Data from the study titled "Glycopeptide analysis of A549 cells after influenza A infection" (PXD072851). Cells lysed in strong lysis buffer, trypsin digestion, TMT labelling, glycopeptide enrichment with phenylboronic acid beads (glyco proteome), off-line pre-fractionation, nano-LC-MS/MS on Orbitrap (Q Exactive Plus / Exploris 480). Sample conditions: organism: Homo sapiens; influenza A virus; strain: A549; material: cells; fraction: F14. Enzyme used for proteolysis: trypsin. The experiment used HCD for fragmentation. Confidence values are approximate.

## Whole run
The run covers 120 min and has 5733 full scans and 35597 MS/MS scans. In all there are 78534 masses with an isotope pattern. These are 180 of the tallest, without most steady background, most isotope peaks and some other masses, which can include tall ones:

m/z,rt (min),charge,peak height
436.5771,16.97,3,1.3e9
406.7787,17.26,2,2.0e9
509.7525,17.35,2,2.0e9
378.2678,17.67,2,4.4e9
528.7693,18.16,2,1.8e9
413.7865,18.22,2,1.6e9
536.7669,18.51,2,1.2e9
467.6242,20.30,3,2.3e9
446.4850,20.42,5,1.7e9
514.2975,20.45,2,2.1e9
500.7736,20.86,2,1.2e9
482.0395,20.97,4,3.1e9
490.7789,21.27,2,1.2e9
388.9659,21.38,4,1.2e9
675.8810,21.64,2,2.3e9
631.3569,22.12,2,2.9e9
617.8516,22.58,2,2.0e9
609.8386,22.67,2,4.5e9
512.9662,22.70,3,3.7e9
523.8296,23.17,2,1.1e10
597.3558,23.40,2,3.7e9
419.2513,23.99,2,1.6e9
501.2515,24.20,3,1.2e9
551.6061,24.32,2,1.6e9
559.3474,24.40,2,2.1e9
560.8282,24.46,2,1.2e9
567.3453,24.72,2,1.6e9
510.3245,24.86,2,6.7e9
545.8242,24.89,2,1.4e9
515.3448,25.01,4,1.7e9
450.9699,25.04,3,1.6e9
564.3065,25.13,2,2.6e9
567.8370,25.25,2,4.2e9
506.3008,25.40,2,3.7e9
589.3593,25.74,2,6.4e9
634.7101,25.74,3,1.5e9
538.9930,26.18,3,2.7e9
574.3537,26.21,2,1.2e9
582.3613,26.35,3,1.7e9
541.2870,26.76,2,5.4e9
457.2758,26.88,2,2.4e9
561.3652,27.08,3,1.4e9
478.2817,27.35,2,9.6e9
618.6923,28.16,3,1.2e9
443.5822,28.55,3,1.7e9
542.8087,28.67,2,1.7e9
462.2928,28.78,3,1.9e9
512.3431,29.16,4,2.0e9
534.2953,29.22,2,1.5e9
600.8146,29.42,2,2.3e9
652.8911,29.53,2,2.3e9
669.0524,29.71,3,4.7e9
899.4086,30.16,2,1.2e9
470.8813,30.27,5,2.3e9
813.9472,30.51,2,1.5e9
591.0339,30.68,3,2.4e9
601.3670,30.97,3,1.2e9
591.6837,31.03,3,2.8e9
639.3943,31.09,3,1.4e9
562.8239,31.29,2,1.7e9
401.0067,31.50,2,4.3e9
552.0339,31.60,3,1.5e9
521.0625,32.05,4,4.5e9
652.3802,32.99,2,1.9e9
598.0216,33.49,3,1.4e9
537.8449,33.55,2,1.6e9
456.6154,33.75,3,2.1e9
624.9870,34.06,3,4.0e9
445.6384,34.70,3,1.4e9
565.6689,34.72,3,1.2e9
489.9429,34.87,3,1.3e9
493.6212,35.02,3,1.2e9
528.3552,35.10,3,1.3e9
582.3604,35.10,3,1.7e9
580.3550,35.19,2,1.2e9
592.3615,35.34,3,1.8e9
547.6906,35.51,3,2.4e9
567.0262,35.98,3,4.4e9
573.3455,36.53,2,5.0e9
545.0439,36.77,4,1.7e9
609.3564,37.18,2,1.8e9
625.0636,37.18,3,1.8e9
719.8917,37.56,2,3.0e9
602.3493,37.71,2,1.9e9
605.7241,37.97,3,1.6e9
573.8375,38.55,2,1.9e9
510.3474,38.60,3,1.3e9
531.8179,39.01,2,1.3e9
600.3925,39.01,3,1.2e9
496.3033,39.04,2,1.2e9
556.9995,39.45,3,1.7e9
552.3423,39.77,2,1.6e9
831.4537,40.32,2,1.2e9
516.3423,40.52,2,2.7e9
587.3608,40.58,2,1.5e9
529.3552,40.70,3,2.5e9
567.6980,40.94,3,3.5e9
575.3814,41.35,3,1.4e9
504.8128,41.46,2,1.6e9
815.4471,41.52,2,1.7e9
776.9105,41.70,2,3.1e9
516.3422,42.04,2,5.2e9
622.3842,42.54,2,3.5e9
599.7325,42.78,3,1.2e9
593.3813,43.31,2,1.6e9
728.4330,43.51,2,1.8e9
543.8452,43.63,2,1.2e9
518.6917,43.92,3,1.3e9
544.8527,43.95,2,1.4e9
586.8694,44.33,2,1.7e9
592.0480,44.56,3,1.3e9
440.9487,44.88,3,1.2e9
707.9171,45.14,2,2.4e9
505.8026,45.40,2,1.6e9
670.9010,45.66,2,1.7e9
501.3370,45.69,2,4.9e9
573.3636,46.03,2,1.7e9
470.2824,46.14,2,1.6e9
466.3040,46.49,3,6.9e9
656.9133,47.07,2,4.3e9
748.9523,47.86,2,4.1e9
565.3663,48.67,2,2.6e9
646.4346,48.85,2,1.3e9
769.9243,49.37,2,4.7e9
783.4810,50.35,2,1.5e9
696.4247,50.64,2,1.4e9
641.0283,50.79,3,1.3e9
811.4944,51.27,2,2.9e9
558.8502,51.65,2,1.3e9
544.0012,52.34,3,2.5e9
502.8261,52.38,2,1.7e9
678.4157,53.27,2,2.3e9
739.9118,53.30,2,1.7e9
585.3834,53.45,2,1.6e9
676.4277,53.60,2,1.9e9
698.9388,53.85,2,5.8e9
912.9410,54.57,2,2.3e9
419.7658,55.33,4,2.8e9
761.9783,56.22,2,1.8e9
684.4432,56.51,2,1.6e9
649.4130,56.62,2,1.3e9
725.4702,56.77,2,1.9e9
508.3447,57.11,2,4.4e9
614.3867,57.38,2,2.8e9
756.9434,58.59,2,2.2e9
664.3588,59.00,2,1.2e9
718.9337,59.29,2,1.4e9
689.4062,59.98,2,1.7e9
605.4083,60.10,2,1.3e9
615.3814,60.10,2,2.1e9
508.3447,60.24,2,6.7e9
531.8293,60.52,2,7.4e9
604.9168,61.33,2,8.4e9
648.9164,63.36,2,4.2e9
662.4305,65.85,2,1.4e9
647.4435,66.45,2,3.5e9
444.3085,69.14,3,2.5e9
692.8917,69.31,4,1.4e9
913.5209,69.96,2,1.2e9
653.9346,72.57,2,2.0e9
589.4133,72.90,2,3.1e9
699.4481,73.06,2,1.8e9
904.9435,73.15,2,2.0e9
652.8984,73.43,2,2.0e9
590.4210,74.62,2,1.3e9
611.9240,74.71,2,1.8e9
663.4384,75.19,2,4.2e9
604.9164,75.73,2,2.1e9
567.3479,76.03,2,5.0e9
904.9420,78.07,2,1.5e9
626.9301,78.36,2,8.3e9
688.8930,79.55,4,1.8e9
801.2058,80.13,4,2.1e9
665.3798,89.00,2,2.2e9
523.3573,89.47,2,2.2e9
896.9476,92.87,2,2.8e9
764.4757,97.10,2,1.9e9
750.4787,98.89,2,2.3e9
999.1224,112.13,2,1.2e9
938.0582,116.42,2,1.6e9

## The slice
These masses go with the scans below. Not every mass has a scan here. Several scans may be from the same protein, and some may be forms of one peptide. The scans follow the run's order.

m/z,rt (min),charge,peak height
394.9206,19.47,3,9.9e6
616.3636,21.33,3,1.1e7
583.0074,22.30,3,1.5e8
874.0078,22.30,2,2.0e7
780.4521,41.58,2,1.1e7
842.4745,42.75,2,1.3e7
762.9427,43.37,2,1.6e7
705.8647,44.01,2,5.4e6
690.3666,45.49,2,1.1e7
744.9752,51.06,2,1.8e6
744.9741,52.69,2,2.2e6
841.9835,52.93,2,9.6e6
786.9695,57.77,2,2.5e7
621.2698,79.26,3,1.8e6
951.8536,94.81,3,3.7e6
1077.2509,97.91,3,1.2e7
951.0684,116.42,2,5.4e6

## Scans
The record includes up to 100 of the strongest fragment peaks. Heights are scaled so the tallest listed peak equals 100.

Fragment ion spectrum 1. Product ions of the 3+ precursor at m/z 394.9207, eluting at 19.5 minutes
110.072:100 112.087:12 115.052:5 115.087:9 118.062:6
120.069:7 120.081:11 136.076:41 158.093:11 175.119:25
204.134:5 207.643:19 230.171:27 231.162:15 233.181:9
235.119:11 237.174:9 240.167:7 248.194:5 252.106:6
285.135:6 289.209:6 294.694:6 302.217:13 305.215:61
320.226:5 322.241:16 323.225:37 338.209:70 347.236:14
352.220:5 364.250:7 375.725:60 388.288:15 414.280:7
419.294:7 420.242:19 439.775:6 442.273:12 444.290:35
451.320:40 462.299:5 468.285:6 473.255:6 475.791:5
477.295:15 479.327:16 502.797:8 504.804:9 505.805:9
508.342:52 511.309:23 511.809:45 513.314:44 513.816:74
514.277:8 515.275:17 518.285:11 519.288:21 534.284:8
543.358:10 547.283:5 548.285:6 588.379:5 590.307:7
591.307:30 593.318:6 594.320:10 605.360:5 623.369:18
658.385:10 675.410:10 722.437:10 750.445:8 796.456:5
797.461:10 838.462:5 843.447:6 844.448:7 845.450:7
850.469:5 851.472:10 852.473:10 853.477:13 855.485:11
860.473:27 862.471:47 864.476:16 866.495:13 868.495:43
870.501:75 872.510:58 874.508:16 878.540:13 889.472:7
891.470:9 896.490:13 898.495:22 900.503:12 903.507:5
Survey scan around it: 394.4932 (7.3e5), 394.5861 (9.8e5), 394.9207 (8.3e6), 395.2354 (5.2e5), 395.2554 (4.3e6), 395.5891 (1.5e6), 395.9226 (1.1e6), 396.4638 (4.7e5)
Annotation: nothing assigned
Best candidate: unidentified

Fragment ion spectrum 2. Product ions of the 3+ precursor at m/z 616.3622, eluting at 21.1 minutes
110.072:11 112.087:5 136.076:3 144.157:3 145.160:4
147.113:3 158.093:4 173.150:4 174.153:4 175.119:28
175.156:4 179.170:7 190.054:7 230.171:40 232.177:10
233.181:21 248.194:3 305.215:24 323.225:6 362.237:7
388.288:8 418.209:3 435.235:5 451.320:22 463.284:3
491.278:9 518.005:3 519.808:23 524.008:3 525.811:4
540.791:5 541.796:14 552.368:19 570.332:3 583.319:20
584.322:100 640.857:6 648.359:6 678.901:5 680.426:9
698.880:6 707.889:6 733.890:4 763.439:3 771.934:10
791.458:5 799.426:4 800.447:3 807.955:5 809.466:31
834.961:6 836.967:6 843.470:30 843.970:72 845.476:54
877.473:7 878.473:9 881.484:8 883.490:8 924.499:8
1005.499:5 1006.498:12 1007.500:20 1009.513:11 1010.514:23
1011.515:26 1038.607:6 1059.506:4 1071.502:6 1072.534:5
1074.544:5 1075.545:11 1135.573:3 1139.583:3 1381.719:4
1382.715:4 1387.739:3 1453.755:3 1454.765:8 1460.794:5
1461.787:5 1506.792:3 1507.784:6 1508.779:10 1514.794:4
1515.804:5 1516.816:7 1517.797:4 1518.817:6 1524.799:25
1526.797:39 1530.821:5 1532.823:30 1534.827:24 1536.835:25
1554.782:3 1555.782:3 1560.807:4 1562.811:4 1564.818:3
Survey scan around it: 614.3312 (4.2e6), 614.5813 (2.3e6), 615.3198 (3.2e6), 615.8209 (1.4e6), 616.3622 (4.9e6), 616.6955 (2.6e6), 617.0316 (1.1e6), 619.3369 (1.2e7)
Annotation:
305.215 tag ion
362.237 b1
451.320 y1
463.284 a2
491.278 b2
519.808 b4(2+)
552.368 y2
584.322 b5(2+)
648.359 b6(2+)
678.901 y6(2+)
680.426 y3
698.880 b7(2+)
791.458 y4-18
809.466 y4
924.499 y5
1038.607 b4
Best candidate: (tmtpro)-GEK(tmtpro)DEQTK(tmtpro) (confident)

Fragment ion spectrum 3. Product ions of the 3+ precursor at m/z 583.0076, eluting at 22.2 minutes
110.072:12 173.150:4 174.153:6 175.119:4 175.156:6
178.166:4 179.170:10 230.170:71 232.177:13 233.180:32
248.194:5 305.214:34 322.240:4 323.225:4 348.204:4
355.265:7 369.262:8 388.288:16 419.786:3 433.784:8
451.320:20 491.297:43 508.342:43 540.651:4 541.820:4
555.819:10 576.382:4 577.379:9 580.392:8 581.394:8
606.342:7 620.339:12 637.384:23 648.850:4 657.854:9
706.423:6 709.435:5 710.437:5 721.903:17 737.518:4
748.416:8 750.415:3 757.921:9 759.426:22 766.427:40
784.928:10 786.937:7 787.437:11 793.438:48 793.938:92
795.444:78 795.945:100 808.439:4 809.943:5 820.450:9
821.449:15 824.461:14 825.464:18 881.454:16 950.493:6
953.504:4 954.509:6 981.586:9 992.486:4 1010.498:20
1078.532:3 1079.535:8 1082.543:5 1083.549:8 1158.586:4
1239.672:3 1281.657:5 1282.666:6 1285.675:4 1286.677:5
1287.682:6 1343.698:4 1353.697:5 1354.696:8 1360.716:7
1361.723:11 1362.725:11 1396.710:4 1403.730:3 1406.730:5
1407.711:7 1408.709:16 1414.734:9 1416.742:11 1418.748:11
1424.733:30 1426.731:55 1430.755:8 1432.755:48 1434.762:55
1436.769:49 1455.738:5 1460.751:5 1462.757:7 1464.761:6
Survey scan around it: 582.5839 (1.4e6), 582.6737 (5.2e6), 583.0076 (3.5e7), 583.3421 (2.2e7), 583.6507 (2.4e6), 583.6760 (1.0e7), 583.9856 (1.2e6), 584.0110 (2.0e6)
Annotation:
305.214 tag ion
369.262 b1(2+)
433.784 b2(2+)
451.320 y1
491.297 b3(2+)
508.342 y2
555.819 b4(2+)
620.339 b5(2+)
637.384 y3
648.850 b6(2+)
737.518 b1
748.416 y4-18
766.427 y4
881.454 y5
981.586 b3
992.486 y6-18
1010.498 y6
1239.672 b5
Best candidate: (tmtpro)-K(tmtpro)EDEEGK(tmtpro) (confident)

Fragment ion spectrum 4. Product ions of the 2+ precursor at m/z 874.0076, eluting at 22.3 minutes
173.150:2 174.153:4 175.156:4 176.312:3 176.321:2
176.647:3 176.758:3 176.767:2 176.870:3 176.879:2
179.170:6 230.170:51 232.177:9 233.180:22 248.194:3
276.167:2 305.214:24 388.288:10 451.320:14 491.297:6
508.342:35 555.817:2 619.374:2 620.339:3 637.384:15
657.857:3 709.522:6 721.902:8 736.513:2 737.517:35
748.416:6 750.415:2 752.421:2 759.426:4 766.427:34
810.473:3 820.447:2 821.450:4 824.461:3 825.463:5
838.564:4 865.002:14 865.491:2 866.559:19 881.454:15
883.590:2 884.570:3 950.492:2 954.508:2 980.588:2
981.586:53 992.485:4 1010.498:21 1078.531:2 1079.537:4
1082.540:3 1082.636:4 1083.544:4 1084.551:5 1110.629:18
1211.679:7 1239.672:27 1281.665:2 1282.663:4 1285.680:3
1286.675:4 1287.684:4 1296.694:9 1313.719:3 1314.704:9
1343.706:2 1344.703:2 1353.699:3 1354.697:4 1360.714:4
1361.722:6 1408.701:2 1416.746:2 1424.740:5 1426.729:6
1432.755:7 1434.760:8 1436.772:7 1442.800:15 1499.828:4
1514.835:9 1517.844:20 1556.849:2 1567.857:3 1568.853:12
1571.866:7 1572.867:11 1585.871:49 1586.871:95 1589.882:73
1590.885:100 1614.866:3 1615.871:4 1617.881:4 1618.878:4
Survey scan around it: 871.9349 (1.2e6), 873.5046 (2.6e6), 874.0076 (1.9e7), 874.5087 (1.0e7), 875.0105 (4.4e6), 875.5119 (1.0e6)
The same neutral mass as scan 3, at another charge and at about the same time. Recurring here: that scan's b5, b5(2+), y1, y2, y3, y4, y5 and y6.
Annotation:
305.214 tag ion
451.320 y1
508.342 y2
555.817 b4(2+)
619.374 y3-18
620.339 b5(2+)
637.384 y3
709.522 a1
737.517 b1
748.416 y4-18
766.427 y4
838.564 a2
865.002 p-18(2+)
865.491 p-17(2+)
866.559 b2
881.454 y5
981.586 b3
992.485 y6-18
1010.498 y6
1082.636 a4
1110.629 b4
1211.679 a5
1239.672 b5
1296.694 b6
Best candidate: (tmtpro)-K(tmtpro)EDEEGK(tmtpro) (confident)

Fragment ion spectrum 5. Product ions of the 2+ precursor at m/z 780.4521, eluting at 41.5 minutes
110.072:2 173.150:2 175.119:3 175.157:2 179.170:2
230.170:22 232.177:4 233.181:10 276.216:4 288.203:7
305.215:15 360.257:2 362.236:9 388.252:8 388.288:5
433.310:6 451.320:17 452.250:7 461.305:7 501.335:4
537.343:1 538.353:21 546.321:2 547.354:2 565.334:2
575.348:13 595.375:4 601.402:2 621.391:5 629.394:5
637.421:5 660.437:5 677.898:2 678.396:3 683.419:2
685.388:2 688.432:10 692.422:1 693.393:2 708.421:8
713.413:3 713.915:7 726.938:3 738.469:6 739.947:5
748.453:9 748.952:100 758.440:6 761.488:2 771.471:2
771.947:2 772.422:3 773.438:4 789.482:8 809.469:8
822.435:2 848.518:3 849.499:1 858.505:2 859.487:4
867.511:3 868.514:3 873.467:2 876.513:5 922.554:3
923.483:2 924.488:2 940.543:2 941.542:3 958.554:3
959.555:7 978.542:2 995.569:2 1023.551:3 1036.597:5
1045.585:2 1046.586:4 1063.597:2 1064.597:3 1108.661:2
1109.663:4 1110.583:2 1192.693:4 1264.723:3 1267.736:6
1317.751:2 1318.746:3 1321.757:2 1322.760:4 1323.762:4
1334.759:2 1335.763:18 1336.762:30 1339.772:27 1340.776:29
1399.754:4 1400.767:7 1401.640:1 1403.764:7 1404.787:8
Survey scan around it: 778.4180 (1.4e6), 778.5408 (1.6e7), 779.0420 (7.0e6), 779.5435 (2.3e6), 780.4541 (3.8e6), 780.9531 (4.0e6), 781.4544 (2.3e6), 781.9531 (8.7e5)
Annotation:
305.215 tag ion
433.310 y1-18
451.320 y1
452.250 b1
501.335 b2-64
537.343 a2
538.353 y2
546.321 y7-17(2+)
565.334 b2
629.394 b3-64
637.421 y3
693.393 b3
738.469 y4
748.453 p-64(2+)
758.440 b4-64
822.435 b4
849.499 y5-18
859.487 b5-64
867.511 y5
923.483 b5
958.554 b6-64
978.542 y6-17
995.569 y6
1045.585 b7-64
1108.661 y7
Best candidate: (tmtpro)-M(ox)LQETVSK(tmtpro) (probable)

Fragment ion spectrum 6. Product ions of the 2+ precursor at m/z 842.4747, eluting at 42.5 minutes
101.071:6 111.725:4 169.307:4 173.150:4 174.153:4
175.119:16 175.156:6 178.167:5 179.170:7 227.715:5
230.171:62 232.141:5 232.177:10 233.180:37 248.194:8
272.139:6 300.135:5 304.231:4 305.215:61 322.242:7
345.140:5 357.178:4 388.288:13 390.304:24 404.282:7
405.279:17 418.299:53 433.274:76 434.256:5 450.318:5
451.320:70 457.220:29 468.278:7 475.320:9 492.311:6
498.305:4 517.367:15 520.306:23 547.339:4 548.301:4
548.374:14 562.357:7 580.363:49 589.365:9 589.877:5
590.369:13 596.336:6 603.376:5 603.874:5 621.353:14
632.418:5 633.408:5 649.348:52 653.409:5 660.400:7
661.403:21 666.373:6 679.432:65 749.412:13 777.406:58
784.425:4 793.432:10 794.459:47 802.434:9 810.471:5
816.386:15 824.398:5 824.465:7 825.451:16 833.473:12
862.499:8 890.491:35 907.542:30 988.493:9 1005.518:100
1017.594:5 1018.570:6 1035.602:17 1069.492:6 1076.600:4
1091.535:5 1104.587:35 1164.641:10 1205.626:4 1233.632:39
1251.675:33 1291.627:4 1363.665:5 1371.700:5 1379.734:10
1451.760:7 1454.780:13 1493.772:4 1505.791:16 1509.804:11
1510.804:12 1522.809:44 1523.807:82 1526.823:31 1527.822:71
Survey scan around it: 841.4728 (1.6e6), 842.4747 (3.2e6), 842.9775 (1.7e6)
Annotation:
101.071 imm Q
305.215 tag ion
345.140 internal-SEQ
357.178 internal-QLD
405.279 a1
433.274 b1
451.320 y1
492.311 a2
520.306 b2
562.357 y2-18
580.363 y2
621.353 a3
649.348 b3
679.432 y3
749.412 a4
777.406 b4
794.459 y4
833.473 p-18(2+)
862.499 a5
890.491 b5
907.542 y5
988.493 b6-17
1005.518 b6
1017.594 y6-18
1018.570 y6-17
1035.602 y6
1104.587 b7
1164.641 y7
1233.632 b8
1251.675 y8
Best candidate: (tmtpro)-QSEQLDVEK(tmtpro) (confident)

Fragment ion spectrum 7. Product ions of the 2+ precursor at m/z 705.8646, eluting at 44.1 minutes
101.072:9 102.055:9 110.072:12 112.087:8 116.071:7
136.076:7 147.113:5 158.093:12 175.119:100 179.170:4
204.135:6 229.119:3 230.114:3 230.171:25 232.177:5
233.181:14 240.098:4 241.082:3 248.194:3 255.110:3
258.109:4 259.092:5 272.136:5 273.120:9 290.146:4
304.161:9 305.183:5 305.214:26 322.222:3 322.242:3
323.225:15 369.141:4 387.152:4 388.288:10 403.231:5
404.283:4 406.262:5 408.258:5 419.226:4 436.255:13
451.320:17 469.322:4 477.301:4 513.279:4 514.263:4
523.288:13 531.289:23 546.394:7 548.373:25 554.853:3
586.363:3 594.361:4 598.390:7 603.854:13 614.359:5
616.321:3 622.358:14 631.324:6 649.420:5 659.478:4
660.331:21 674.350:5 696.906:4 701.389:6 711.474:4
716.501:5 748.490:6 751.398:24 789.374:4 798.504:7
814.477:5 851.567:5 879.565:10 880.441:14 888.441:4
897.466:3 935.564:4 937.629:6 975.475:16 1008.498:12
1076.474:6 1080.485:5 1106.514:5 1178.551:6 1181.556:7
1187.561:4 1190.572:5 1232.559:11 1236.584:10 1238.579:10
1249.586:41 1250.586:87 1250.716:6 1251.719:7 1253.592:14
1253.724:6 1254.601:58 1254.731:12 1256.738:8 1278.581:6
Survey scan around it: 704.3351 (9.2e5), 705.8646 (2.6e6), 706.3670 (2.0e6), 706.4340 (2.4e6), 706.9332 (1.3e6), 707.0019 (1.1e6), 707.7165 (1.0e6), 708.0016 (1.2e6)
Annotation:
101.072 imm Q
102.055 imm E
112.087 imm R-17
158.093 y1-17
175.119 y1
272.136 y2-18
273.120 y2-17
290.146 y2
305.214 tag ion
369.141 internal-EEQ-18
387.152 internal-EEQ
403.231 y3
408.258 a1
436.255 b1
513.279 y4-18
514.263 y4-17
523.288 b2
531.289 y4
594.361 a3
622.358 b3
660.331 y5
751.398 b4
789.374 y6
880.441 b5
888.441 y7
975.475 y8
1008.498 b6
Best candidate: (tmtpro)-MSVEEQIDR (confident)
Probable co-eluting peptide: (tmtpro)-TAHSLFK(tmtpro) (2+, m/z 706.43): y1 451.320, b2 477.301, y2 598.390, b3 614.359, b4 701.389, y3 711.474, y4 798.504, b5 814.477, y5 935.564

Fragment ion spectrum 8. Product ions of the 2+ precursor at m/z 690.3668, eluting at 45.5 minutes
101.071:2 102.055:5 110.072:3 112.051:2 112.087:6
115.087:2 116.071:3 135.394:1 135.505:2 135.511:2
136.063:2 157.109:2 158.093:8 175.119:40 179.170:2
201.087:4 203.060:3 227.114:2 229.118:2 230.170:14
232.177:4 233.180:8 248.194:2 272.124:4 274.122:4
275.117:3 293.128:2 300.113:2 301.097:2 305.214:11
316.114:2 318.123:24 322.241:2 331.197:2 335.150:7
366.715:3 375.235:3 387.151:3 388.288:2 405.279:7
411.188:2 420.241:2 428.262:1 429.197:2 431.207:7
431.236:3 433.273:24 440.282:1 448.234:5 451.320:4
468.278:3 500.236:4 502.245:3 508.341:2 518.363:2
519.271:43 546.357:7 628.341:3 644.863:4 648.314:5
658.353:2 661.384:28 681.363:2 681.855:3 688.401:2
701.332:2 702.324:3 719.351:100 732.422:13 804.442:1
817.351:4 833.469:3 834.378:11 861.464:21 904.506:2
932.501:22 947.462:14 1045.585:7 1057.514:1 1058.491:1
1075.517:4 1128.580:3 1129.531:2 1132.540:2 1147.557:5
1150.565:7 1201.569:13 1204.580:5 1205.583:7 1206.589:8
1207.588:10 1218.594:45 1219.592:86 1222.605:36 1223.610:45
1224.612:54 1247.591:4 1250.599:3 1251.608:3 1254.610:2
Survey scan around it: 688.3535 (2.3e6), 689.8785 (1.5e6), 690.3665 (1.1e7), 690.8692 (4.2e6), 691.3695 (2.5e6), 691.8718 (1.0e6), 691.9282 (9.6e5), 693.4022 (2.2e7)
Annotation:
101.071 imm Q
102.055 imm E
112.087 imm R-17
157.109 y1-18
158.093 y1-17
175.119 y1
201.087 internal-AE
229.118 internal-LD
272.124 internal-AEA
274.122 internal-LC(cam)
305.214 tag ion
316.114 internal-DAE
318.123 y2-17
335.150 y2
387.151 internal-DAEA
405.279 a1
429.197 internal-LDAE
431.207 y3-17
433.273 b1
448.234 y3
502.245 y4-17
518.363 a2
519.271 y4
546.357 b2
648.314 y5
661.384 b3
681.363 p-18(2+)
681.855 p-17(2+)
702.324 y6-17
719.351 y6
732.422 b4
817.351 y7-17
833.469 a5
834.378 y7
861.464 b5
904.506 a6
932.501 b6
947.462 y8
1045.585 b7
Best candidate: (tmtpro)-QLDAEALC(cam)R (confident)

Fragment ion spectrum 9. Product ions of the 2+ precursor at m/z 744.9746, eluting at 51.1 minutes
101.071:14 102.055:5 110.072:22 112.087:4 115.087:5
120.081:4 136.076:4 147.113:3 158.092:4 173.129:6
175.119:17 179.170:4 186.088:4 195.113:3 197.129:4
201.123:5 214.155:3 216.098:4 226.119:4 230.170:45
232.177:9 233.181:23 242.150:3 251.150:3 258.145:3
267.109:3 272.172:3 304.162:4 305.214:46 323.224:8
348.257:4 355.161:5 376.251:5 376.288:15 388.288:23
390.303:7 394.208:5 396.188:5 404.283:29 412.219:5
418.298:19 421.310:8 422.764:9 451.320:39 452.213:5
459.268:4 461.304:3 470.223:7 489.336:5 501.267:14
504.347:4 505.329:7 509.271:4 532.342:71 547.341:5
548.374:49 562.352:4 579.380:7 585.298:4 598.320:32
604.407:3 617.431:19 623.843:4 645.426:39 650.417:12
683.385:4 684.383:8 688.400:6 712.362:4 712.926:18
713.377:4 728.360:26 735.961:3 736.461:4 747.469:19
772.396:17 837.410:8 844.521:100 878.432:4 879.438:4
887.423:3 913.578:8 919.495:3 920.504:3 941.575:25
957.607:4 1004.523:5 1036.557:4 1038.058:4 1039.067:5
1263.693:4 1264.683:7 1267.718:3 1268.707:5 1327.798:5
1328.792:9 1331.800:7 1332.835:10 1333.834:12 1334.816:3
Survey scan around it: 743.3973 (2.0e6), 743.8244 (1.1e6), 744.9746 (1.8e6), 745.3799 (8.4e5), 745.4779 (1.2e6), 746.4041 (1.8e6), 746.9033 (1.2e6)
Annotation:
101.071 imm Q
305.214 tag ion
376.288 a1
394.208 internal-PPAQ
404.283 b1
422.764 y5(2+)
451.320 y1
504.347 a2
532.342 b2
562.352 y2-17
579.380 y2
617.431 a3
645.426 b3
650.417 y3
735.961 p-18(2+)
736.461 p-17(2+)
747.469 y4
844.521 y5
957.607 y6
Best candidate: (tmtpro)-VQIPPAQK(tmtpro) (confident)

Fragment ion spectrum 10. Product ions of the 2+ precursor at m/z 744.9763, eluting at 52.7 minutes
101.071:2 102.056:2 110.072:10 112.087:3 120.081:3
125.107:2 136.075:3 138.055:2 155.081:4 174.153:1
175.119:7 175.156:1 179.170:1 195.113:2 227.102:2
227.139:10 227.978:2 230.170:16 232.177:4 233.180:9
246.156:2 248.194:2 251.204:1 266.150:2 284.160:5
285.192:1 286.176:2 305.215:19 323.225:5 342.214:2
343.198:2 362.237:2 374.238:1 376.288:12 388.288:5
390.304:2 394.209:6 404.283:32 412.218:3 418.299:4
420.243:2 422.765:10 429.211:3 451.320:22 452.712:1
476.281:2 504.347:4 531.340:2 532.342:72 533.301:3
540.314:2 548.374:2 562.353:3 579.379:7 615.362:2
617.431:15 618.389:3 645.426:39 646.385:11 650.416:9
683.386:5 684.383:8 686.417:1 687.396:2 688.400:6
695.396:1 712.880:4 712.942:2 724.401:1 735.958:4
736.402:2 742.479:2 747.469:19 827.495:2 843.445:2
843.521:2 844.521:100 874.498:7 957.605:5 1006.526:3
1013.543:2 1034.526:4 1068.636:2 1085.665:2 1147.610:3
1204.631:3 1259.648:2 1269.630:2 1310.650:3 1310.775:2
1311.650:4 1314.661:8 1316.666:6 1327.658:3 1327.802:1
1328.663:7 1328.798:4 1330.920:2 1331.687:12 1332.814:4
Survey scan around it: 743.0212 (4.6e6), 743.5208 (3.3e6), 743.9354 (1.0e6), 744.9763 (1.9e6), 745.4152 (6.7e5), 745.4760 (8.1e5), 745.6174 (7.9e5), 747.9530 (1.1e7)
The same precursor as scan 9, but 2 min later. The peaks in common include that scan's b3, y1, y2, y3, y4, y5, y5(2+) and y6.
Annotation:
101.071 imm Q
195.113 internal-PP
266.150 internal-PPA
305.215 tag ion
374.238 y4(2+)
376.288 a1
394.209 internal-PPAQ
404.283 b1
422.765 y5(2+)
451.320 y1
504.347 a2
532.342 b2
562.353 y2-17
579.379 y2
617.431 a3
645.426 b3
650.416 y3
742.479 b4
747.469 y4
827.495 y5-17
844.521 y5
957.605 y6
1068.636 y7-17
1085.665 y7
Best candidate: (tmtpro)-VQIPPAQK(tmtpro) (confident)

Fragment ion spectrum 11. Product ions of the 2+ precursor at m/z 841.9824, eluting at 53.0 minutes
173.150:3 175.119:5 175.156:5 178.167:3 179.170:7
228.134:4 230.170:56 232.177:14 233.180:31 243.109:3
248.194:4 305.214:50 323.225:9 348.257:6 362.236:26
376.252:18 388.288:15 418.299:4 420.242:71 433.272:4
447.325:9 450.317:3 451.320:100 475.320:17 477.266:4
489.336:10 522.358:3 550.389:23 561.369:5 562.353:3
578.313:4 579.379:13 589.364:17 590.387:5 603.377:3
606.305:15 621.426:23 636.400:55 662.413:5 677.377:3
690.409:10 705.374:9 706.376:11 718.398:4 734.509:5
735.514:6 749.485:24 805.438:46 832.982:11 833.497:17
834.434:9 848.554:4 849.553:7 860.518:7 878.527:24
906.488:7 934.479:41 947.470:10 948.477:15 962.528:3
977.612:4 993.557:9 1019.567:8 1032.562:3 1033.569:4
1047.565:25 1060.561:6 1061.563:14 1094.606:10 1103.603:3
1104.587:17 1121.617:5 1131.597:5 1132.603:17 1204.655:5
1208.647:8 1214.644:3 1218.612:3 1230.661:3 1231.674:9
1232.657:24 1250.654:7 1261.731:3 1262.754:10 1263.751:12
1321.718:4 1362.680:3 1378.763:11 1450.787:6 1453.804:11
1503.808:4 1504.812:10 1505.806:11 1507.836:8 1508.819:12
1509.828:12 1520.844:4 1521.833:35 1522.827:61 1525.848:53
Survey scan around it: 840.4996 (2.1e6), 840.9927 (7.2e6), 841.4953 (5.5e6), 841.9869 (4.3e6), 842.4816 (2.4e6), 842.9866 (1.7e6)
Annotation:
305.214 tag ion
362.236 b1
447.325 a2
451.320 y1
475.320 b2
561.369 a3
562.353 y2-17
579.379 y2
589.364 b3
636.400 y3
662.413 a4
690.409 b4
749.485 y4
805.438 b5
832.982 p-18(2+)
860.518 y5-18
878.527 y5
906.488 a6
934.479 b6
993.557 y6
1019.567 a7
1047.565 b7
1094.606 y7
1104.587 b8
1208.647 y8
1214.644 b9-18
1321.718 y9
Best candidate: (tmtpro)-GLNTDELGQK(tmtpro) (confident)

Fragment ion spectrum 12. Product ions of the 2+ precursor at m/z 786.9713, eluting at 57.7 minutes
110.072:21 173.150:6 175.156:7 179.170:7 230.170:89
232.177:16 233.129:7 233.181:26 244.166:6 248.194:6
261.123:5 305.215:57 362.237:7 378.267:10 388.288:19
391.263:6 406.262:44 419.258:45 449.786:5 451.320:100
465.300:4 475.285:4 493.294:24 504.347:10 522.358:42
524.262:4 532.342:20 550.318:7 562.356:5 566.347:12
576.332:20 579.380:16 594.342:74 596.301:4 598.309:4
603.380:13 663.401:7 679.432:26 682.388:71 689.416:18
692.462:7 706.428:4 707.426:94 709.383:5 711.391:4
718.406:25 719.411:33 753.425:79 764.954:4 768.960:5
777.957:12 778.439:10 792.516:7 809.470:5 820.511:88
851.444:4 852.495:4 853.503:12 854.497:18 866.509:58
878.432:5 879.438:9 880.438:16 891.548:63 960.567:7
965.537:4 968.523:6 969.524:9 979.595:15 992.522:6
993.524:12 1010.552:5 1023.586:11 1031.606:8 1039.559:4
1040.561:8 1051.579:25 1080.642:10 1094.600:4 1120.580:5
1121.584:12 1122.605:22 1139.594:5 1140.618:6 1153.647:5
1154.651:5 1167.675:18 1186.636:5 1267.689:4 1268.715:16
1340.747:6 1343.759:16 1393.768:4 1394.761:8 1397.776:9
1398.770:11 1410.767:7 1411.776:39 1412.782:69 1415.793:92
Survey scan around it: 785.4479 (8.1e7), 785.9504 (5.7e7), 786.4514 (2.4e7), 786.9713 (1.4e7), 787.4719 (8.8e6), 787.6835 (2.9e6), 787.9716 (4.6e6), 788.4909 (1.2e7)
Annotation:
305.215 tag ion
378.267 a1
406.262 b1
451.320 y1
465.300 a2
475.285 b2-18
493.294 b2
504.347 y2-18
522.358 y2
566.347 a3
576.332 b3-18
594.342 b3
679.432 a4
682.388 y3
689.416 b4-18
707.426 b4
753.425 y4
777.957 p-18(2+)
792.516 a5
820.511 b5
866.509 y5
891.548 b6
979.595 y6
1023.586 a7
1051.579 b7
1080.642 y7
1167.675 y8
Best candidate: (tmtpro)-TSTILAC(cam)AK(tmtpro) (confident)

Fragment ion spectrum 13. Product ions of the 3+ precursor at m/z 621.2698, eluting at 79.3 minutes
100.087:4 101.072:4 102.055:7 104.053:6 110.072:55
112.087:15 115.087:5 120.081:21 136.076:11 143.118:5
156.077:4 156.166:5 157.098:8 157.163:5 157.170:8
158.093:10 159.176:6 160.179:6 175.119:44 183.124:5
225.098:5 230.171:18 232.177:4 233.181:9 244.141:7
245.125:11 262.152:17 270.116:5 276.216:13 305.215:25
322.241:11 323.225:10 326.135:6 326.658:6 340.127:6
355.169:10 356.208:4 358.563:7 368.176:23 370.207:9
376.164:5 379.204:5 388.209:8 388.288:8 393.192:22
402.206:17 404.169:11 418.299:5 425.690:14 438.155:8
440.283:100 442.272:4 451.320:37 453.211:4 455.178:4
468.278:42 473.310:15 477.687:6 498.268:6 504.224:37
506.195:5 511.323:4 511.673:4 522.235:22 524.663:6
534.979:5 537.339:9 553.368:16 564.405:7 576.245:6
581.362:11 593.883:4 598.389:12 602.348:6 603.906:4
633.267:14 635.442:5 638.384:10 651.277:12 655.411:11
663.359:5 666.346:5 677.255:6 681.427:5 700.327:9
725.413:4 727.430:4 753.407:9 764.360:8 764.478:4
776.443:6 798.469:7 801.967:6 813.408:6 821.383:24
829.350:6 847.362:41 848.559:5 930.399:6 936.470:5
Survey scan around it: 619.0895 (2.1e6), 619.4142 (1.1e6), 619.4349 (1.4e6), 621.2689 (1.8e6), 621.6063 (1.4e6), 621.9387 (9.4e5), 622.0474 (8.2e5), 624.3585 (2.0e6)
Annotation: nothing assigned
Best candidate: unassigned

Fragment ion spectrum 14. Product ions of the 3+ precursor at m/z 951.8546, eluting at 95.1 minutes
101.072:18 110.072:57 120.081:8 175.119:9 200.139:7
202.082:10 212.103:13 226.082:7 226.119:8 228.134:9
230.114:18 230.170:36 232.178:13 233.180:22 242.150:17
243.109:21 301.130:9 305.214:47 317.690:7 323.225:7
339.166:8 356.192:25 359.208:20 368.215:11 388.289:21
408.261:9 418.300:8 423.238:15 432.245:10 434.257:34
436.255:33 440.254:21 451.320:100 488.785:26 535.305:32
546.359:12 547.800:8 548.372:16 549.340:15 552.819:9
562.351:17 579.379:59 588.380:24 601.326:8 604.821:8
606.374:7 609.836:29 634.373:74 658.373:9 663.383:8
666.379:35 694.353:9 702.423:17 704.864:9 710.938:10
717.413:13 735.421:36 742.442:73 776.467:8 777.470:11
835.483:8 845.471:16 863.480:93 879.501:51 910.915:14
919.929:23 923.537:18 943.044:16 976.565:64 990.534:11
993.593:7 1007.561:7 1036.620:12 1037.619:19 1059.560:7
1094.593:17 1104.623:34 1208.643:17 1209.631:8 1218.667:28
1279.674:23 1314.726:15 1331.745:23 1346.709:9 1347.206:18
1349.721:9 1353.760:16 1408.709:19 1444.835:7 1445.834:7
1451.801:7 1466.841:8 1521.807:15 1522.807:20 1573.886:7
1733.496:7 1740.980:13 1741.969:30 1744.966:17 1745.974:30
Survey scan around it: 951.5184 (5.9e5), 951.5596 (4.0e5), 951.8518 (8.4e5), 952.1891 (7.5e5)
Annotation:
101.072 imm Q
110.072 imm H
200.139 internal-NI-28
202.082 internal-NS
212.103 internal-TQ-18
228.134 internal-NI
230.114 internal-TQ
242.150 internal-QL
243.109 internal-QN
301.130 internal-HY
305.214 tag ion
356.192 internal-LQN
434.257 b1
440.254 y4(2+)
451.320 y1
535.305 b2
547.800 y6(2+)
562.351 y2-17
579.379 y2
604.821 y7(2+)
606.374 a3
634.373 b3
704.864 y9(2+)
717.413 b4-18
735.421 b4
742.442 y3
835.483 a5
845.471 b5-18
863.480 b5
879.501 y4
976.565 b6
990.534 y5-17
1007.561 y5
1059.560 y15(2+)
1094.593 y6
1104.623 b7
1208.643 y7
1218.667 b8
1279.674 y8
1314.726 b9-17
1331.745 b9
1408.709 y9
1444.835 b10
1445.834 b10 M+1
1521.807 y10
1522.807 y10 M+1
1573.886 b11
Best candidate: (tmtpro)-ETVTQLQNIIEANSQHYQK(tmtpro) selected as M+1 (confident)

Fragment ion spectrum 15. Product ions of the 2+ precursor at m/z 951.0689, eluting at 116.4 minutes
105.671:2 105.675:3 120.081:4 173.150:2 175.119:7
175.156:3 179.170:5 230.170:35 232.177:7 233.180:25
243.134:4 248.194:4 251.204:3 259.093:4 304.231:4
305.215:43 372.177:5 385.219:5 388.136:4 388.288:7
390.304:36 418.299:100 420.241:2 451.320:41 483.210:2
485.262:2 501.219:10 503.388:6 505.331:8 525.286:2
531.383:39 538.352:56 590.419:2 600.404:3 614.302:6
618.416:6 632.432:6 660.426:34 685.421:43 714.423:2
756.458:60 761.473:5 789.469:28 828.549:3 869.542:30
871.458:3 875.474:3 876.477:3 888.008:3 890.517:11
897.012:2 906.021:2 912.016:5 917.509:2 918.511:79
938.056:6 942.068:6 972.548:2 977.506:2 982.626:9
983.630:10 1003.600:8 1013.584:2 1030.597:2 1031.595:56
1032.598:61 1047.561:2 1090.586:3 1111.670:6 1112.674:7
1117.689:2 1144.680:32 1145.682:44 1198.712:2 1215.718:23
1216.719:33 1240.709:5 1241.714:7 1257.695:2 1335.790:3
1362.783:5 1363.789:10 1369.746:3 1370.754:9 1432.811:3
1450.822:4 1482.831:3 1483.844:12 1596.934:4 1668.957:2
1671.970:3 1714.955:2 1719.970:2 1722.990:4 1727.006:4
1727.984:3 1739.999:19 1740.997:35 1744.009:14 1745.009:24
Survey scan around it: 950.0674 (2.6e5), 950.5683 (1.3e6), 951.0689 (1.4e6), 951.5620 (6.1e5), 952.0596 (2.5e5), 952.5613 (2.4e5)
Annotation:
120.081 imm F
243.134 internal-LE
259.093 internal-EE
305.215 tag ion
372.177 internal-LEE
388.136 internal-EEE
390.304 a1
418.299 b1
451.320 y1
485.262 internal-EEII
501.219 internal-LEEE
503.388 a2
531.383 b2
538.352 y2
632.432 a3
660.426 b3
685.421 y3
756.458 y4
761.473 a4
789.469 b4
869.542 y5
890.517 a5
918.511 b5
982.626 y6
983.630 y6 M+1
1003.600 a6
1013.584 b6-18
1031.595 b6
1032.598 b6 M+1
1111.670 y7
1112.674 y7 M+1
1144.680 b7
1145.682 b7 M+1
1215.718 b8
1216.719 b8 M+1
1240.709 y8
1241.714 y8 M+1
1362.783 b9
1363.789 b9 M+1
1369.746 y9
1370.754 y9 M+1
1482.831 y10
1483.844 y10 M+1
Best candidate: (tmtpro)-LLEEEIIAFSK(tmtpro) selected as M+1 (confident)

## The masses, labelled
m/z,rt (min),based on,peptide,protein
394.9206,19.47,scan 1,not assigned,-
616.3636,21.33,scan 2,(tmtpro)-GEK(tmtpro)DEQTK(tmtpro),SPART
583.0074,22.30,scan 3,(tmtpro)-K(tmtpro)EDEEGK(tmtpro),SEC62
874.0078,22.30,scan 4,(tmtpro)-K(tmtpro)EDEEGK(tmtpro),SEC62
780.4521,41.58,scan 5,(tmtpro)-M(ox)LQETVSK(tmtpro),GCC2
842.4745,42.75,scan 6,(tmtpro)-QSEQLDVEK(tmtpro),GCC2
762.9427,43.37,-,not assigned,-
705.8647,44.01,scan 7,(tmtpro)-MSVEEQIDR,PLEKHA6
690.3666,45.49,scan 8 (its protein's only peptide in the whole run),(tmtpro)-QLDAEALC(cam)R,PDE8A (rests on one peptide)
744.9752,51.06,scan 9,(tmtpro)-VQIPPAQK(tmtpro),PLEKHA6
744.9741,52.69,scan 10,(tmtpro)-VQIPPAQK(tmtpro),PLEKHA6
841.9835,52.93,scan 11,(tmtpro)-GLNTDELGQK(tmtpro),SPART
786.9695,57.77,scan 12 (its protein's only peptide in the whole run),(tmtpro)-TSTILAC(cam)AK(tmtpro),RFC5 (rests on one peptide)
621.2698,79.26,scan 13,not assigned,-
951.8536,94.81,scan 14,(tmtpro)-ETVTQLQNIIEANSQHYQK(tmtpro) selected as M+1,GCC2
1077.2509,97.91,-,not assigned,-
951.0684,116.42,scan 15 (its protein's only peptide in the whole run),(tmtpro)-LLEEEIIAFSK(tmtpro) selected as M+1,SEPTIN10 (rests on one peptide)

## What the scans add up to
- Scans 2 and 11: 2 peptides of Spartin (SPART, Q8N0X7). These scans cover residues 30-39 and 649-656 of its 666 residues.
- Scans 5, 6 and 14: 3 peptides of GRIP and coiled-coil domain-containing protein 2 (GCC2, Q8IWJ2). These scans cover residues 214-232, 1029-1037 and 1396-1403 of its 1684 residues.
- Scans 7, 9 and 10: 2 peptides of Pleckstrin homology domain-containing family A member 6 (PLEKHA6, Q9Y2H5). These scans cover residues 159-166 and 819-827 of its 1048 residues.